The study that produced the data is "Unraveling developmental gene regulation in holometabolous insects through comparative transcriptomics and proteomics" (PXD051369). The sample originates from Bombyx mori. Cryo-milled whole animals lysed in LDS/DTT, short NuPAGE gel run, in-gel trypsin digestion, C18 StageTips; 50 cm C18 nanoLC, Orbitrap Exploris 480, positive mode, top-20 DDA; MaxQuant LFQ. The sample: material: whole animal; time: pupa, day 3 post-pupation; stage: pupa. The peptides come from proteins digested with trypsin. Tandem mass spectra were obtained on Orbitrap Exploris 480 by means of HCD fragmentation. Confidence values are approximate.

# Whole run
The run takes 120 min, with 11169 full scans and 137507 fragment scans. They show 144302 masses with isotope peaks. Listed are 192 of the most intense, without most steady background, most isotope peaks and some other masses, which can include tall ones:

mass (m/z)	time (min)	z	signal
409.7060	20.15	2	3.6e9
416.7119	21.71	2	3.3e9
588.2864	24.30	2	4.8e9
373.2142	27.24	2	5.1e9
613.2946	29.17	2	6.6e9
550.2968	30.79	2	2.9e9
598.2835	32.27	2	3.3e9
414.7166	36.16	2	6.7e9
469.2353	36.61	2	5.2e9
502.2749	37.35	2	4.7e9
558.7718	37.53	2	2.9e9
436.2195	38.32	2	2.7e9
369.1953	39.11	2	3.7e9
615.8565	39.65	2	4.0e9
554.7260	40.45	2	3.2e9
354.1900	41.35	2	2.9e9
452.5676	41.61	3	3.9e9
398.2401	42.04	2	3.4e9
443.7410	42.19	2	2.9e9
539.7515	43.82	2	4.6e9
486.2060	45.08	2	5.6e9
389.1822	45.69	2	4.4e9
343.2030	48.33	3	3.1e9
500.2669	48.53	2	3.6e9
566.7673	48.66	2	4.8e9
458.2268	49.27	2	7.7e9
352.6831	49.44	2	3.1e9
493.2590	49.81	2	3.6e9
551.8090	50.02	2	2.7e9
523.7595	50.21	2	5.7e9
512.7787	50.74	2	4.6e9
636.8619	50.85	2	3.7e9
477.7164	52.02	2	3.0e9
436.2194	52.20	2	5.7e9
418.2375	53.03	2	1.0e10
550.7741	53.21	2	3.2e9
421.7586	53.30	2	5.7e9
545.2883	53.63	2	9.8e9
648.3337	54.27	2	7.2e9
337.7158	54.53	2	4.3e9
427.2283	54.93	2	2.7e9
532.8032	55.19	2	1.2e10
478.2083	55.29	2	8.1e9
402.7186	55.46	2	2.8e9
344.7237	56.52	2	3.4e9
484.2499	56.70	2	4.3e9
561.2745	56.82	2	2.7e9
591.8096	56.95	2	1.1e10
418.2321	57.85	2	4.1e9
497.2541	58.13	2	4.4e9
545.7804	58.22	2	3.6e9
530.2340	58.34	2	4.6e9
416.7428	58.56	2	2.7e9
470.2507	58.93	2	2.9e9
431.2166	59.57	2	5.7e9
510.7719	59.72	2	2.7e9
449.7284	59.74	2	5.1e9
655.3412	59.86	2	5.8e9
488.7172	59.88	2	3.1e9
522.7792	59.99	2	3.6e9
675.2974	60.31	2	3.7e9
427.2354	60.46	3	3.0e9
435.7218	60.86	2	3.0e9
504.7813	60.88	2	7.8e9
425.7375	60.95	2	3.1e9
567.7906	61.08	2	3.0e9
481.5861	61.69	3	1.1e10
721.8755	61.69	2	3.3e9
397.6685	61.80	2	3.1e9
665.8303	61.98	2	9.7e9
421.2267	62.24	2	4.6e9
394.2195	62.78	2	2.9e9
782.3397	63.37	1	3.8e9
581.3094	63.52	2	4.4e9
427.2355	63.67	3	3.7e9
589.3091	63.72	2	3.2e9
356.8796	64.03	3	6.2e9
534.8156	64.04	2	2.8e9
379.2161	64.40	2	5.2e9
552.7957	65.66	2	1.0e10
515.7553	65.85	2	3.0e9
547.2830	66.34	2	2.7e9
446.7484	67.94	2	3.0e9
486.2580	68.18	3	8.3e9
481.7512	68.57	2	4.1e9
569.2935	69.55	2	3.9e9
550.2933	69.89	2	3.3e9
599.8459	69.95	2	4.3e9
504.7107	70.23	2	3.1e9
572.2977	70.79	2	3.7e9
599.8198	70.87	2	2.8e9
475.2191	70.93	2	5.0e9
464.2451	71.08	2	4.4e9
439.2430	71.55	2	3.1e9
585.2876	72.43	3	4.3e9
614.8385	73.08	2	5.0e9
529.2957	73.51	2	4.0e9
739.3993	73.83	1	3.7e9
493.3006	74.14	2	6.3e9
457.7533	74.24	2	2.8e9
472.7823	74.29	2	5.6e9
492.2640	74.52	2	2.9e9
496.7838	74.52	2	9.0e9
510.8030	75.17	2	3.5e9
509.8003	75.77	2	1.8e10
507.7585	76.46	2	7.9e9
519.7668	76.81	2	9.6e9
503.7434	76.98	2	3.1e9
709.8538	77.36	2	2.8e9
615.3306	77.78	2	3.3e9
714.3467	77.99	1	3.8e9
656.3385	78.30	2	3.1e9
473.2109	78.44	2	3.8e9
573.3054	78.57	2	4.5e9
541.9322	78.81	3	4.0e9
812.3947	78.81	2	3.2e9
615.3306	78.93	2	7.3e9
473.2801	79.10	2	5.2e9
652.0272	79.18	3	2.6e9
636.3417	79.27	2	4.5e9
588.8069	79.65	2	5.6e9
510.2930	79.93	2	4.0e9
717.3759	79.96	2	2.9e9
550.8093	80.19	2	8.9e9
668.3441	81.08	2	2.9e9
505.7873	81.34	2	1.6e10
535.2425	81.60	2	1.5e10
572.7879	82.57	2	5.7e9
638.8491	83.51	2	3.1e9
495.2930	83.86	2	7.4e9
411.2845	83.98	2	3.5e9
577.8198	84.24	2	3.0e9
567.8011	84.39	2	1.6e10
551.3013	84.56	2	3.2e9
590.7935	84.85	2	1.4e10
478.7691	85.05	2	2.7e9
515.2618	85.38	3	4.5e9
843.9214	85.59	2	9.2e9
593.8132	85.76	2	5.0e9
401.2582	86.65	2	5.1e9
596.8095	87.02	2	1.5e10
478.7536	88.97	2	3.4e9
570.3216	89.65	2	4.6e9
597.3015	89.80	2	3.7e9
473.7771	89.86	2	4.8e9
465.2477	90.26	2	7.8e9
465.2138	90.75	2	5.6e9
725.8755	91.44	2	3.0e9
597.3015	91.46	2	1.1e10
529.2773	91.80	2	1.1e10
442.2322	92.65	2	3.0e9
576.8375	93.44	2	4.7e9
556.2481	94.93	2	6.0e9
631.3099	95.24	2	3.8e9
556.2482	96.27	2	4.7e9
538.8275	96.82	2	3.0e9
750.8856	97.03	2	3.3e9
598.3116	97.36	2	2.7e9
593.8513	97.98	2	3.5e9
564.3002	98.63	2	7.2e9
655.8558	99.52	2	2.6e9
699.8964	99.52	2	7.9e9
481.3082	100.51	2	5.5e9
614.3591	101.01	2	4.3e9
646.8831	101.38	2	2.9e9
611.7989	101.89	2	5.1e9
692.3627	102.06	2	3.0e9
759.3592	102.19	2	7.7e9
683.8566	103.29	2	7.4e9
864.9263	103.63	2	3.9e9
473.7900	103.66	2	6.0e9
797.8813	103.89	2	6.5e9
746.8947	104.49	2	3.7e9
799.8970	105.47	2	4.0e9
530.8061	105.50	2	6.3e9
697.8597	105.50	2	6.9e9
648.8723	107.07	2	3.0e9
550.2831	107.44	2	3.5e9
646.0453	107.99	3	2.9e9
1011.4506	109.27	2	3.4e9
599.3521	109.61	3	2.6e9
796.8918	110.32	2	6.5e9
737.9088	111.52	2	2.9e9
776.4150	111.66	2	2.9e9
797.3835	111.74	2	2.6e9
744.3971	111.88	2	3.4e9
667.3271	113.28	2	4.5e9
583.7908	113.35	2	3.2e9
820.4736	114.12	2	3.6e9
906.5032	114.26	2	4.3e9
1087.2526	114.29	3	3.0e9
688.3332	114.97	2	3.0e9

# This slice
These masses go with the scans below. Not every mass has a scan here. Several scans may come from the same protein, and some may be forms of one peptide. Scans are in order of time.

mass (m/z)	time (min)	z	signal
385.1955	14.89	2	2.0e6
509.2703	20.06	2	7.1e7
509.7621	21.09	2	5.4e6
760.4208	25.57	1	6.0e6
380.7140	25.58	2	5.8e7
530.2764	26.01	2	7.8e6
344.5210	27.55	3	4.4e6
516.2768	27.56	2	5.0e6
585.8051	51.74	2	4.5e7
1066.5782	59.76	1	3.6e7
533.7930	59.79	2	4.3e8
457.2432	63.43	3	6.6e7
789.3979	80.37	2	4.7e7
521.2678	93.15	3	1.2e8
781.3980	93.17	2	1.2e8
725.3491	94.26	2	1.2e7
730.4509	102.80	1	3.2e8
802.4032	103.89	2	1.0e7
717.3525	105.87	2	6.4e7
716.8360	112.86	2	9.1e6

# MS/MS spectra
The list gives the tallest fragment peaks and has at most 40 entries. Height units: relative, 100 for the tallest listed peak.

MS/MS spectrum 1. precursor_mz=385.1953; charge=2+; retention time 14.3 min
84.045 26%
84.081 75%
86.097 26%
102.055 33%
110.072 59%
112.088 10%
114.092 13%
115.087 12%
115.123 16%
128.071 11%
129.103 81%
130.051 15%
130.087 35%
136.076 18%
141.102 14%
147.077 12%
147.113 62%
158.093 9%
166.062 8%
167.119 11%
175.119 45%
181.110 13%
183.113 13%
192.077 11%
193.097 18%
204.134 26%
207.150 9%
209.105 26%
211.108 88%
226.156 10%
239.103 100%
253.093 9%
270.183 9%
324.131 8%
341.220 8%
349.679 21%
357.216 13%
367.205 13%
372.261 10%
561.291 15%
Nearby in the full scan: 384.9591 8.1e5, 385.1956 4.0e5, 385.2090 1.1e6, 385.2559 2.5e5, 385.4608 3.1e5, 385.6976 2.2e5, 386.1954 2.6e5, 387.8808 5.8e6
Proposed sequence: AHDLEGK
How sure: 99%
From: Phosphoribosylaminoimidazole carboxylase (732910, Q1HQ66)
Fragment assignments: {"84.045": "imm(E-H2O)", "84.081": "imm(K-NH3)", "86.097": "imm(L/I)", "102.055": "imm(E)", "110.072": "imm(H)", "129.103": "y1-H2O", "130.087": "y1-NH3", "147.113": "y1", "181.110": "a2", "204.134": "y2", "209.105": "b2", "324.131": "b3", "349.679": "y6++", "561.291": "y5"}

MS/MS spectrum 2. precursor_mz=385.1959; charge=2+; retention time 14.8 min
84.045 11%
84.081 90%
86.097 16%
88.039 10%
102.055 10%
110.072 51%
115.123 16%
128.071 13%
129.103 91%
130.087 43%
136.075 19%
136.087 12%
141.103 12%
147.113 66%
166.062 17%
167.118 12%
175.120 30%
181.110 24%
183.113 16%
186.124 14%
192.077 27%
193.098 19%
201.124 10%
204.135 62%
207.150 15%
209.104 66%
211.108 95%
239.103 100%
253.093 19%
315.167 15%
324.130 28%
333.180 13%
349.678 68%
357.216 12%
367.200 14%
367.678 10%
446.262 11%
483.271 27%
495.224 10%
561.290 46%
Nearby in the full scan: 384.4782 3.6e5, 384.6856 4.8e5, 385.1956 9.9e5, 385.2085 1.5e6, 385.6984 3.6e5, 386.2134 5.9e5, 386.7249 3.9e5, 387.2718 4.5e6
Same precursor as scan 1. Shared peaks include scan 1's b2, b3, y1, y2, y5 and y6++.
Proposed sequence: AHDLEGK
How sure: 99%
From: Phosphoribosylaminoimidazole carboxylase (732910, Q1HQ66)
Fragment assignments: {"84.045": "imm(E-H2O)", "84.081": "imm(K-NH3)", "86.097": "imm(L/I)", "88.039": "imm(D)", "102.055": "imm(E)", "110.072": "imm(H)", "129.103": "y1-H2O", "130.087": "y1-NH3", "147.113": "y1", "181.110": "a2", "186.124": "y2-H2O", "204.135": "y2", "209.104": "b2", "253.093": "internal HD", "315.167": "y3-H2O", "324.130": "b3", "333.180": "y3", "349.678": "y6++", "446.262": "y4", "495.224": "internal HDLE", "561.290": "y5"}

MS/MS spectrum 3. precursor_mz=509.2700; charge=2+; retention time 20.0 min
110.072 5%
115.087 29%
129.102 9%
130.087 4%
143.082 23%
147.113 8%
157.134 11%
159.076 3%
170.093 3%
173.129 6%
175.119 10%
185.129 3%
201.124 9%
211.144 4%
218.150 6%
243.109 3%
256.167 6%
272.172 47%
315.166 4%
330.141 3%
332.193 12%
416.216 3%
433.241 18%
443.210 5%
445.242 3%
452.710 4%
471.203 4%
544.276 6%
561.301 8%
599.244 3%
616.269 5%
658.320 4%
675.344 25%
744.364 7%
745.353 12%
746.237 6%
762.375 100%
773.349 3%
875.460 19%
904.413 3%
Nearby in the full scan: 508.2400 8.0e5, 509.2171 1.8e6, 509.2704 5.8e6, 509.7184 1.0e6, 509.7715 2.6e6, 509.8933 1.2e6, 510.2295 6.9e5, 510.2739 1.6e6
Proposed sequence: AAISNQTNAK
How sure: 99%
From: Phosphoribosylaminoimidazole carboxylase (732910, Q1HQ66)
Fragment assignments: {"115.087": "a2", "129.102": "y1-H2O", "130.087": "y1-NH3", "143.082": "b2", "147.113": "y1", "157.134": "internal AI-CO", "185.129": "internal AI", "201.124": "y2-NH3", "218.150": "y2", "243.109": "internal NQ", "256.167": "b3", "315.166": "y3-NH3", "330.141": "internal SNQ", "332.193": "y3", "416.216": "y4-NH3", "433.241": "y4", "544.276": "y5-NH3", "561.301": "y5", "658.320": "y6-NH3", "675.344": "y6", "744.364": "y7-H2O", "745.353": "y7-NH3", "762.375": "y7", "875.460": "y8"}

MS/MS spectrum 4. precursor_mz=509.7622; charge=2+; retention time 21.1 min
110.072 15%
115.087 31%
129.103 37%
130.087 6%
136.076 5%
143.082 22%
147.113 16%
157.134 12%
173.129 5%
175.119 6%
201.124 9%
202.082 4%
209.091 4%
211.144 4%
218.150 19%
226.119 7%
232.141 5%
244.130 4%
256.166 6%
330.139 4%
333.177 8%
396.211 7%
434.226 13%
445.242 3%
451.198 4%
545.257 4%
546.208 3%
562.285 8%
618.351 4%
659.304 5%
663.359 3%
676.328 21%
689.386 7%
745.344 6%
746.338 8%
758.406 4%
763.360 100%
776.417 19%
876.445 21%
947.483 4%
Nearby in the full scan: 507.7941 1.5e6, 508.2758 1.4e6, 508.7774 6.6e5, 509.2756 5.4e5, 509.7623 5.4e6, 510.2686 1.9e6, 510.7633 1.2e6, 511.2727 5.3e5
Compared with scan 3, the neutral mass is about 0.98 Da heavier. Shared peaks include scan 3's b2, b3, y1 and y2. Moved by the same mass: scan 3's y3 to 333.177, y4 to 434.226, y5 to 562.285, y6 to 676.328, y7 to 763.360.
Proposed sequence: AAISNQTN(+0.98)AK
How sure: 99%
From: Phosphoribosylaminoimidazole carboxylase (732910, Q1HQ66)
Fragment assignments: {"115.087": "a2", "129.103": "y1-H2O", "130.087": "y1-NH3", "143.082": "b2", "147.113": "y1", "201.124": "y2-NH3", "202.082": "internal SN", "218.150": "y2", "256.166": "b3", "330.139": "internal SNQ", "333.177": "y3", "434.226": "y4", "545.257": "y5-NH3", "562.285": "y5", "659.304": "y6-NH3", "676.328": "y6", "745.344": "y7-H2O", "746.338": "y7-NH3", "763.360": "y7", "876.445": "y8", "947.483": "y9"}

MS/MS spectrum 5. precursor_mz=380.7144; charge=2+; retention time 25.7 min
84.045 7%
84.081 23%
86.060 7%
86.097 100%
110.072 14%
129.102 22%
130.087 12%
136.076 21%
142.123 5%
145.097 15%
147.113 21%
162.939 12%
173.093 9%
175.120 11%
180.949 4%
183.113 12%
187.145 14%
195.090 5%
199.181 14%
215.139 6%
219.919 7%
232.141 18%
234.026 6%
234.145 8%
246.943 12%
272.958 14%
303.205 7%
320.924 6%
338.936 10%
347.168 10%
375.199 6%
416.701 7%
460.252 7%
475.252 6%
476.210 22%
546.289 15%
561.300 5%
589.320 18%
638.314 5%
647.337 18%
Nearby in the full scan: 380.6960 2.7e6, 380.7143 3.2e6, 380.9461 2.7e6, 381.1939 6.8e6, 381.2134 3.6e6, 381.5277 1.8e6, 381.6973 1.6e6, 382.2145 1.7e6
Proposed sequence: ITAGDGVK
How sure: 99%
From: Phosphoribosylaminoimidazole carboxylase (732910, Q1HQ66)
Fragment assignments: {"84.081": "imm(K-NH3)", "86.097": "imm(L/I)", "129.102": "y1-H2O", "130.087": "y1-NH3", "147.113": "y1", "187.145": "a2", "215.139": "b2", "303.205": "y3", "475.252": "y5", "546.289": "y6", "647.337": "y7"}

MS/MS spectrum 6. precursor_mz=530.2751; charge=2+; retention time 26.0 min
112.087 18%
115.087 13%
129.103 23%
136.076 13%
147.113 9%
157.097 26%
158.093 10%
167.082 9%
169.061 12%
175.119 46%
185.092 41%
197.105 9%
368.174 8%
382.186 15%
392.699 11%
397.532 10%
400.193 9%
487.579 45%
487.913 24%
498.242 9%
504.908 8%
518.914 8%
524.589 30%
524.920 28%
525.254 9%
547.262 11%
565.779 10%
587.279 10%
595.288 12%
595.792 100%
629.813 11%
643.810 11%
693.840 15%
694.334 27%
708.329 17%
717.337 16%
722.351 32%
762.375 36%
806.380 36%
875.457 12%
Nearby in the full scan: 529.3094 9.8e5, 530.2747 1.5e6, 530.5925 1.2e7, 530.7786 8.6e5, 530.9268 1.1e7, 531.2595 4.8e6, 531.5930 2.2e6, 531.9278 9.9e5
Proposed sequence: (+42.01)-AAISNQTNAK
How sure: 35%
Could also be: anything else, probability 65%
From: Phosphoribosylaminoimidazole carboxylase (732910, Q1HQ66), if the peptide is right
Fragment assignments: {"129.103": "y1-H2O", "147.113": "y1", "157.097": "a2", "167.082": "b2-H2O", "185.092": "b2", "762.375": "y7", "875.457": "y8"}

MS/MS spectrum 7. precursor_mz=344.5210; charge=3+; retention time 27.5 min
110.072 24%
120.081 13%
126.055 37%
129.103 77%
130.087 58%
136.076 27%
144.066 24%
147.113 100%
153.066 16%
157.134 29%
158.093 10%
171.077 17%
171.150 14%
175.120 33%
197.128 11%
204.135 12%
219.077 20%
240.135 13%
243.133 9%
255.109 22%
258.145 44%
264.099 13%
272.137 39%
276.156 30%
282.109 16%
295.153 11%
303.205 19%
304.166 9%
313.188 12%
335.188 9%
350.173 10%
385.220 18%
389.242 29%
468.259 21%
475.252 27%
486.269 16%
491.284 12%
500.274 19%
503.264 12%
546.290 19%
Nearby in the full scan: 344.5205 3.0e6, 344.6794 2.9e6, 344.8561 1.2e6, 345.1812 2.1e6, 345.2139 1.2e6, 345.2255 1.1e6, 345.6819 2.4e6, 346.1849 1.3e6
Relative to scan 5, the neutral mass is about 271.13 Da heavier. Shared peaks include scan 5's y1, y3, y5 and y6. Shifted by that mass: scan 5's b2 to 486.269 (b4 here).
Proposed sequence: DRITAGDGVK
How sure: 99%
From: Phosphoribosylaminoimidazole carboxylase (732910, Q1HQ66)
Fragment assignments: {"129.103": "y1-H2O", "130.087": "y1-NH3", "147.113": "y1", "255.109": "b2-NH3", "272.137": "b2", "303.205": "y3", "385.220": "b3", "468.259": "b4-H2O", "475.252": "y5", "486.269": "b4", "546.290": "y6"}

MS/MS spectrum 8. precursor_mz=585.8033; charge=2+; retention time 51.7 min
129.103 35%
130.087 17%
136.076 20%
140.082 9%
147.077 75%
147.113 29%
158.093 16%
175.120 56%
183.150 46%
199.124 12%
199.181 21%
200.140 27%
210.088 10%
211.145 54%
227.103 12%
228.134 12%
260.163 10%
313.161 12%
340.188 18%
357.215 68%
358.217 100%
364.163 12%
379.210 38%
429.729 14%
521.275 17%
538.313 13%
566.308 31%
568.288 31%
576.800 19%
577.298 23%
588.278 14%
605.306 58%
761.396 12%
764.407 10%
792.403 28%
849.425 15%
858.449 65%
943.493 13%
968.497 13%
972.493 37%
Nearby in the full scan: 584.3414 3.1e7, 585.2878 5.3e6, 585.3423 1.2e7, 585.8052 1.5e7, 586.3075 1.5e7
Proposed sequence: (+42.01)-RNPGVPEGFR
How sure: 90%
From: Phosphoribosylaminoimidazole carboxylase (732910, Q1HQ66)
Fragment assignments: {"158.093": "y1-NH3", "175.120": "y1", "313.161": "b2", "379.210": "y3", "429.729": "y8++", "538.313": "a5", "566.308": "b5", "576.800": "precursor-H2O++", "577.298": "precursor-NH3++", "588.278": "y5-NH3", "605.306": "y5", "761.396": "y7", "764.407": "a7", "792.403": "b7", "849.425": "b8", "858.449": "y8", "972.493": "y9"}

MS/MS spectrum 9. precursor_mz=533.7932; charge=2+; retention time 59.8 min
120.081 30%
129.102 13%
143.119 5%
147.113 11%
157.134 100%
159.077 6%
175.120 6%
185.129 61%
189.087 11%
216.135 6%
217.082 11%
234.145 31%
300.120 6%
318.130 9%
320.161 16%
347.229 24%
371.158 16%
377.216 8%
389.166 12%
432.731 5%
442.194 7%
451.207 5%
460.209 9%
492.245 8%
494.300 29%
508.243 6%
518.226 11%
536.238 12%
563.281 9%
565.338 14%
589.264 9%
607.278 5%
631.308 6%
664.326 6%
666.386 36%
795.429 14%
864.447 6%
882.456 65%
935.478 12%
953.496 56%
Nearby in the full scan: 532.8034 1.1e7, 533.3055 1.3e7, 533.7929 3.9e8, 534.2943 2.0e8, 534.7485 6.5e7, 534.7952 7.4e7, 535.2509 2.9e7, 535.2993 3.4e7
Proposed sequence: IASETAFLSK
How sure: 99%
From: Phosphoribosylaminoimidazole carboxylase (732910, Q1HQ66)
Fragment assignments: {"120.081": "imm(F)", "129.102": "y1-H2O", "147.113": "y1", "157.134": "a2", "159.077": "internal AS", "185.129": "b2", "189.087": "internal SE-CO", "216.135": "y2-H2O", "217.082": "internal SE", "234.145": "y2", "300.120": "internal SET-H2O", "318.130": "internal SET", "320.161": "internal TAF", "347.229": "y3", "389.166": "internal ASET", "432.731": "y8-H2O++", "494.300": "y4", "565.338": "y5", "666.386": "y6", "795.429": "y7", "864.447": "y8-H2O", "882.456": "y8", "935.478": "y9-H2O", "953.496": "y9"}

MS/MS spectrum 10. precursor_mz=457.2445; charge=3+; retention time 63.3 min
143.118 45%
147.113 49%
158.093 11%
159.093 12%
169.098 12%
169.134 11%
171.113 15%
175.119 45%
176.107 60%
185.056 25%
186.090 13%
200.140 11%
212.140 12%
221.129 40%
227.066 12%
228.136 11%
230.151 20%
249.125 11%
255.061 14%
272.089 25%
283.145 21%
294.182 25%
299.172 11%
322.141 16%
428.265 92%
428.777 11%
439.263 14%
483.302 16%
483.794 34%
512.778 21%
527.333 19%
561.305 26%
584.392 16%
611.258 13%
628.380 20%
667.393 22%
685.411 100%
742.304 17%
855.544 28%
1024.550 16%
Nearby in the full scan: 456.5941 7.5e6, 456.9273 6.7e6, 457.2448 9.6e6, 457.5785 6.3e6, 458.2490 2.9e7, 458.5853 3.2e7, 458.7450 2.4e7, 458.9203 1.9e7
Proposed sequence: FTPPKQETFFK
How sure: 99%
From: Phosphoribosylaminoimidazole carboxylase (732910, Q1HQ66)
Fragment assignments: {"147.113": "y1", "221.129": "y3++", "249.125": "b2", "294.182": "y2", "512.778": "y8++", "561.305": "y9++", "1024.550": "y8"}

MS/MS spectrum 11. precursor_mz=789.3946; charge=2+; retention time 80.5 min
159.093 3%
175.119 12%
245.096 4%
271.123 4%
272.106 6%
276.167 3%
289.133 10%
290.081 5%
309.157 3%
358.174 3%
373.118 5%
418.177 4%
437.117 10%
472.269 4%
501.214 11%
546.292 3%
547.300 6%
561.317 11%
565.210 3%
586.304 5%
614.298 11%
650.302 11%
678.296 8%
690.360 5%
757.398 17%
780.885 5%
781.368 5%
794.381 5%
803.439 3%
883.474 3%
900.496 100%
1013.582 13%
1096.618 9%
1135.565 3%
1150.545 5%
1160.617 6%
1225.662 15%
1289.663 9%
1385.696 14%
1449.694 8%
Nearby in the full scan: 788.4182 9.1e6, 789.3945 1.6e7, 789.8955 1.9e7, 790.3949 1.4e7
Proposed sequence: KC(+57.02)EM(+15.99)IPIEWVTR
How sure: 99%
From: Phosphoribosylaminoimidazole carboxylase (732910, Q1HQ66)
Fragment assignments: {"159.093": "imm(W)", "175.119": "y1", "271.123": "b2-H2O", "272.106": "b2-NH3", "276.167": "y2", "289.133": "b2", "290.081": "internal C(+57.02)E", "418.177": "b3", "437.117": "internal C(+57.02)EM(+15.99)", "501.214": "b4-CH4SO", "561.317": "y4", "565.210": "b4", "614.298": "b5-CH4SO", "650.302": "a5", "678.296": "b5", "690.360": "y5", "757.398": "precursor-CH4SO++", "780.885": "precursor-NH3++", "803.439": "y6", "883.474": "y7-NH3", "900.496": "y7", "1013.582": "y8", "1096.618": "y9-CH4SO", "1160.617": "y9", "1225.662": "y10-CH4SO", "1289.663": "y10", "1385.696": "y11-CH4SO", "1449.694": "y11"}

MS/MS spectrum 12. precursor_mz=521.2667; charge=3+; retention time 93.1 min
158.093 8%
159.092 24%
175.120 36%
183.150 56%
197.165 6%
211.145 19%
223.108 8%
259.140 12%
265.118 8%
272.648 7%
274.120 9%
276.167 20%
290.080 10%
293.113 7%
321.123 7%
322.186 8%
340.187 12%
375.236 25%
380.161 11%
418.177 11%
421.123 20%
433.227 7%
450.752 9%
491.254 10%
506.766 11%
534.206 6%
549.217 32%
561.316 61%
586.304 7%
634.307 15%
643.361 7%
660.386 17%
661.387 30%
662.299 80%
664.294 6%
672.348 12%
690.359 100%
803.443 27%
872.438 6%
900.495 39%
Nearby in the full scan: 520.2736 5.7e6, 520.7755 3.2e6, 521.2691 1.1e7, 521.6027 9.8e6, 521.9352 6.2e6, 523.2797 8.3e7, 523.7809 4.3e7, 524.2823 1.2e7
Relative to scan 11, this peptide measures about 16.00 Da lighter. The peaks in common include scan 11's b3, y1, y2, y4, y5, y6 and y7. Moved by the same mass: that scan's b4 to 549.217, b5 to 662.299.
Proposed sequence: KC(+57.02)EMIPIEWVTR
How sure: 99%
From: Phosphoribosylaminoimidazole carboxylase (732910, Q1HQ66)
Fragment assignments: {"158.093": "y1-NH3", "159.092": "imm(W)", "175.120": "y1", "183.150": "internal IP-CO", "211.145": "internal IP", "259.140": "y2-NH3", "272.648": "y4-NH3++", "276.167": "y2", "290.080": "internal C(+57.02)E", "340.187": "internal PIE", "375.236": "y3", "418.177": "b3", "421.123": "internal C(+57.02)EM", "450.752": "y7++", "534.206": "internal C(+57.02)EMI", "549.217": "b4", "561.316": "y4", "634.307": "a5", "662.299": "b5", "672.348": "y5-H2O", "690.359": "y5", "803.443": "y6", "872.438": "b7", "900.495": "y7"}

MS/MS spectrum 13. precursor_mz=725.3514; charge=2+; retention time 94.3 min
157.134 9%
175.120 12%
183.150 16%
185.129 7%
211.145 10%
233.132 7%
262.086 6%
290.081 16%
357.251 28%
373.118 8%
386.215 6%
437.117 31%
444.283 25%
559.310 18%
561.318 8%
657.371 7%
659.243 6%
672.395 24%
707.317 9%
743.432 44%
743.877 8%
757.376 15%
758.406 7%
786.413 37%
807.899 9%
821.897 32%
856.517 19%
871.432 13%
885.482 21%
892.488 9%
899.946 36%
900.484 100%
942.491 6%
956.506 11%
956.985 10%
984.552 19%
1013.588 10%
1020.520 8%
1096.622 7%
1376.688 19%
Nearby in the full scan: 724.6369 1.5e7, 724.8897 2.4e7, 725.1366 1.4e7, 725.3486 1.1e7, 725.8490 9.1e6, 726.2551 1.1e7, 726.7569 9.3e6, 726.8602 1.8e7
Against scan 11, the neutral mass is about 128.09 Da lighter. Recurring here: that scan's y1, y4, y7 and y8. Shifted by that mass: that scan's b4 to 437.117 (b3 here).
Proposed sequence: C(+57.02)EM(+15.99)IPIEWVTR
How sure: 99%
From: Phosphoribosylaminoimidazole carboxylase (732910, Q1HQ66)
Fragment assignments: {"175.120": "y1", "262.086": "a2", "290.081": "b2", "373.118": "b3-CH4SO", "437.117": "b3", "561.318": "y4", "786.413": "y6-NH3", "900.484": "y7", "1013.588": "y8", "1096.622": "y9-CH4SO"}
Likely co-fragmented peptide: RTQLTGEVVYNDHEVGLQIALDSPIK (4+, m/z 724.64): y3 357.251, b3 386.215, y4 444.283, y5 559.310, b6 657.371, y6 672.395, y7 743.432, y8 856.517, b8 885.482, b9 984.552, b12 1376.688

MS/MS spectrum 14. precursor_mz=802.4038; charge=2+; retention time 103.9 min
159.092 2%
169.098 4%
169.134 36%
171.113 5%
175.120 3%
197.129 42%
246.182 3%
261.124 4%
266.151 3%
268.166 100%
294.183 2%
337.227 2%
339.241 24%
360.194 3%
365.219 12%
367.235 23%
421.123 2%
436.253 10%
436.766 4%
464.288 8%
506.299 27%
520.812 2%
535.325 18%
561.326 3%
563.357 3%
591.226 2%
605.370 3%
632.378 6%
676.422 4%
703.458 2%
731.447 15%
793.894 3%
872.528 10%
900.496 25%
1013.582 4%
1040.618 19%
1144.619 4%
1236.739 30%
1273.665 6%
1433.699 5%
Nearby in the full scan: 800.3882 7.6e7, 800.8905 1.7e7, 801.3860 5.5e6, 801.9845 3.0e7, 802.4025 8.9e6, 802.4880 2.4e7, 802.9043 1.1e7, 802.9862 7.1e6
Proposed sequence: (+42.01)-KC(+57.02)EMIPIEWVTR
How sure: 35%
Could also be: K(+42.01)C(+57.02)EMIPIEWVTR, probability 5%; anything else, probability 60%
Positional isomers that this scan does not fully resolve.
From: Phosphoribosylaminoimidazole carboxylase (732910, Q1HQ66), if the peptide is right
Fragment assignments, taking the likeliest candidate: {"159.092": "imm(W)", "171.113": "b1", "175.120": "y1", "591.226": "b4", "793.894": "precursor-NH3++", "900.496": "y7", "1013.582": "y8", "1144.619": "y9", "1273.665": "y10", "1433.699": "y11"}

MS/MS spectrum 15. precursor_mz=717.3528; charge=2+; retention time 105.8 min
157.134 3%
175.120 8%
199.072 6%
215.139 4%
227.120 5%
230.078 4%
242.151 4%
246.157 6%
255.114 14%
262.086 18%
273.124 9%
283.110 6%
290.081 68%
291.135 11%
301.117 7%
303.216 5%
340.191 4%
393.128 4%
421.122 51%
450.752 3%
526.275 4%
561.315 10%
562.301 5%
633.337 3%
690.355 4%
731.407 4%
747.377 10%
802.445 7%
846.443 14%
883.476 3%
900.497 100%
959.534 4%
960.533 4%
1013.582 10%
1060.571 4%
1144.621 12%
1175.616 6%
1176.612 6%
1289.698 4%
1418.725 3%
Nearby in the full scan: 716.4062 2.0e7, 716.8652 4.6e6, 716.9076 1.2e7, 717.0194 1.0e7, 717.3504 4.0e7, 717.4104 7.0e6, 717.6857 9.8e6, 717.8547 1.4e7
Against scan 13, the neutral mass is about 16.00 Da lighter. Recurring here: that scan's b2, y1, y4, y7 and y8. Moved by the same mass: scan 13's b3 to 421.122.
Proposed sequence: C(+57.02)EMIPIEWVTR
How sure: 99%
From: Phosphoribosylaminoimidazole carboxylase (732910, Q1HQ66)
Fragment assignments: {"175.120": "y1", "262.086": "a2", "290.081": "b2", "393.128": "a3", "421.122": "b3", "450.752": "y7++", "561.315": "y4", "690.355": "y5", "883.476": "y7-NH3", "900.497": "y7", "1013.582": "y8", "1144.621": "y9"}

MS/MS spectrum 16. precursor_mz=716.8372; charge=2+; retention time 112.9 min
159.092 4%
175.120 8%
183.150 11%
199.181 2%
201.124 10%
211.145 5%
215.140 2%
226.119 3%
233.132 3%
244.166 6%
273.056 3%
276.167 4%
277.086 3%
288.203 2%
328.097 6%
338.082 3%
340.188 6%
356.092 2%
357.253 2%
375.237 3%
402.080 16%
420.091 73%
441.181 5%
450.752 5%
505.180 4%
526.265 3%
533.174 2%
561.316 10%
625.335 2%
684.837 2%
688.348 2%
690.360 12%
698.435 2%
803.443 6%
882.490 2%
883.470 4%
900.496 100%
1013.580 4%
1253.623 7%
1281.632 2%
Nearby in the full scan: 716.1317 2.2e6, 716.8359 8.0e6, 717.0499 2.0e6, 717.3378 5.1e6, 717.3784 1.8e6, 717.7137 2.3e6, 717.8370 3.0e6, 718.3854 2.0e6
Relative to scan 13, this peptide measures about 17.03 Da lighter. Recurring here: scan 13's y1, y4, y7 and y8. Moved by the same mass: scan 13's b2 to 273.056, b3 to 420.091.
Proposed sequence: C(+39.99)EM(+15.99)IPIEWVTR
How sure: 75%
Could also be: anything else, probability 25%
From: Phosphoribosylaminoimidazole carboxylase (732910, Q1HQ66), if the peptide is right
Fragment assignments: {"159.092": "imm(W)", "175.120": "y1", "183.150": "internal IP-CO", "201.124": "internal VT", "211.145": "internal IP", "273.056": "b2", "276.167": "y2", "277.086": "internal EM(+15.99)", "340.188": "internal PIE", "356.092": "b3-CH4SO", "375.237": "y3", "402.080": "b3-H2O", "420.091": "b3", "450.752": "y7++", "505.180": "a4", "526.265": "internal PIEW", "533.174": "b4", "561.316": "y4", "625.335": "internal PIEWV", "684.837": "precursor-CH4SO++", "690.360": "y5", "803.443": "y6", "882.490": "y7-H2O", "883.470": "y7-NH3", "900.496": "y7", "1013.580": "y8"}

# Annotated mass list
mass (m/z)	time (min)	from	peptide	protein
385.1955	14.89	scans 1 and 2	AHDLEGK	Phosphoribosylaminoimidazole carboxylase (Q1HQ66)
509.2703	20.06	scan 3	AAISNQTNAK	Phosphoribosylaminoimidazole carboxylase (Q1HQ66)
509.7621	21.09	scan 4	AAISNQTN(+0.98)AK	Phosphoribosylaminoimidazole carboxylase (Q1HQ66)
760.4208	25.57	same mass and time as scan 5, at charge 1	ITAGDGVK	Phosphoribosylaminoimidazole carboxylase (Q1HQ66)
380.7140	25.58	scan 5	ITAGDGVK	Phosphoribosylaminoimidazole carboxylase (Q1HQ66)
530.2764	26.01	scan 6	(+42.01)-AAISNQTNAK (only a guess)	Phosphoribosylaminoimidazole carboxylase (Q1HQ66), if the peptide is right
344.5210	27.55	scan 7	DRITAGDGVK	Phosphoribosylaminoimidazole carboxylase (Q1HQ66)
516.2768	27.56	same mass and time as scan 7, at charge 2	DRITAGDGVK	Phosphoribosylaminoimidazole carboxylase (Q1HQ66)
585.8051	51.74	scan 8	(+42.01)-RNPGVPEGFR	Phosphoribosylaminoimidazole carboxylase (Q1HQ66)
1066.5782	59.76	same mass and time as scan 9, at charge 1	IASETAFLSK	Phosphoribosylaminoimidazole carboxylase (Q1HQ66)
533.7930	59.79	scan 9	IASETAFLSK	Phosphoribosylaminoimidazole carboxylase (Q1HQ66)
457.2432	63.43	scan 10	FTPPKQETFFK	Phosphoribosylaminoimidazole carboxylase (Q1HQ66)
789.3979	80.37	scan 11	KC(+57.02)EM(+15.99)IPIEWVTR	Phosphoribosylaminoimidazole carboxylase (Q1HQ66)
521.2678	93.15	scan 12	KC(+57.02)EMIPIEWVTR	Phosphoribosylaminoimidazole carboxylase (Q1HQ66)
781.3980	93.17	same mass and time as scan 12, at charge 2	KC(+57.02)EMIPIEWVTR	Phosphoribosylaminoimidazole carboxylase (Q1HQ66)
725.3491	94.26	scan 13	C(+57.02)EM(+15.99)IPIEWVTR	Phosphoribosylaminoimidazole carboxylase (Q1HQ66)
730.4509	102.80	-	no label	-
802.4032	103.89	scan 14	(+42.01)-KC(+57.02)EMIPIEWVTR (only a guess)	Phosphoribosylaminoimidazole carboxylase (Q1HQ66), if the peptide is right
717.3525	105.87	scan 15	C(+57.02)EMIPIEWVTR	Phosphoribosylaminoimidazole carboxylase (Q1HQ66)
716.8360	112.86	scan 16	C(+39.99)EM(+15.99)IPIEWVTR (uncertain)	Phosphoribosylaminoimidazole carboxylase (Q1HQ66), if the peptide is right

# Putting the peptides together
- Scans 1, 2, 3, 4, 5, 7, 8, 9, 10, 11, 12, 13 and 15: 9 peptides of Phosphoribosylaminoimidazole carboxylase (732910, Q1HQ66). These scans cover residues 40-66, 83-104 and 114-134 of its 425 residues. Scans 6, 14 and 16 may belong here too.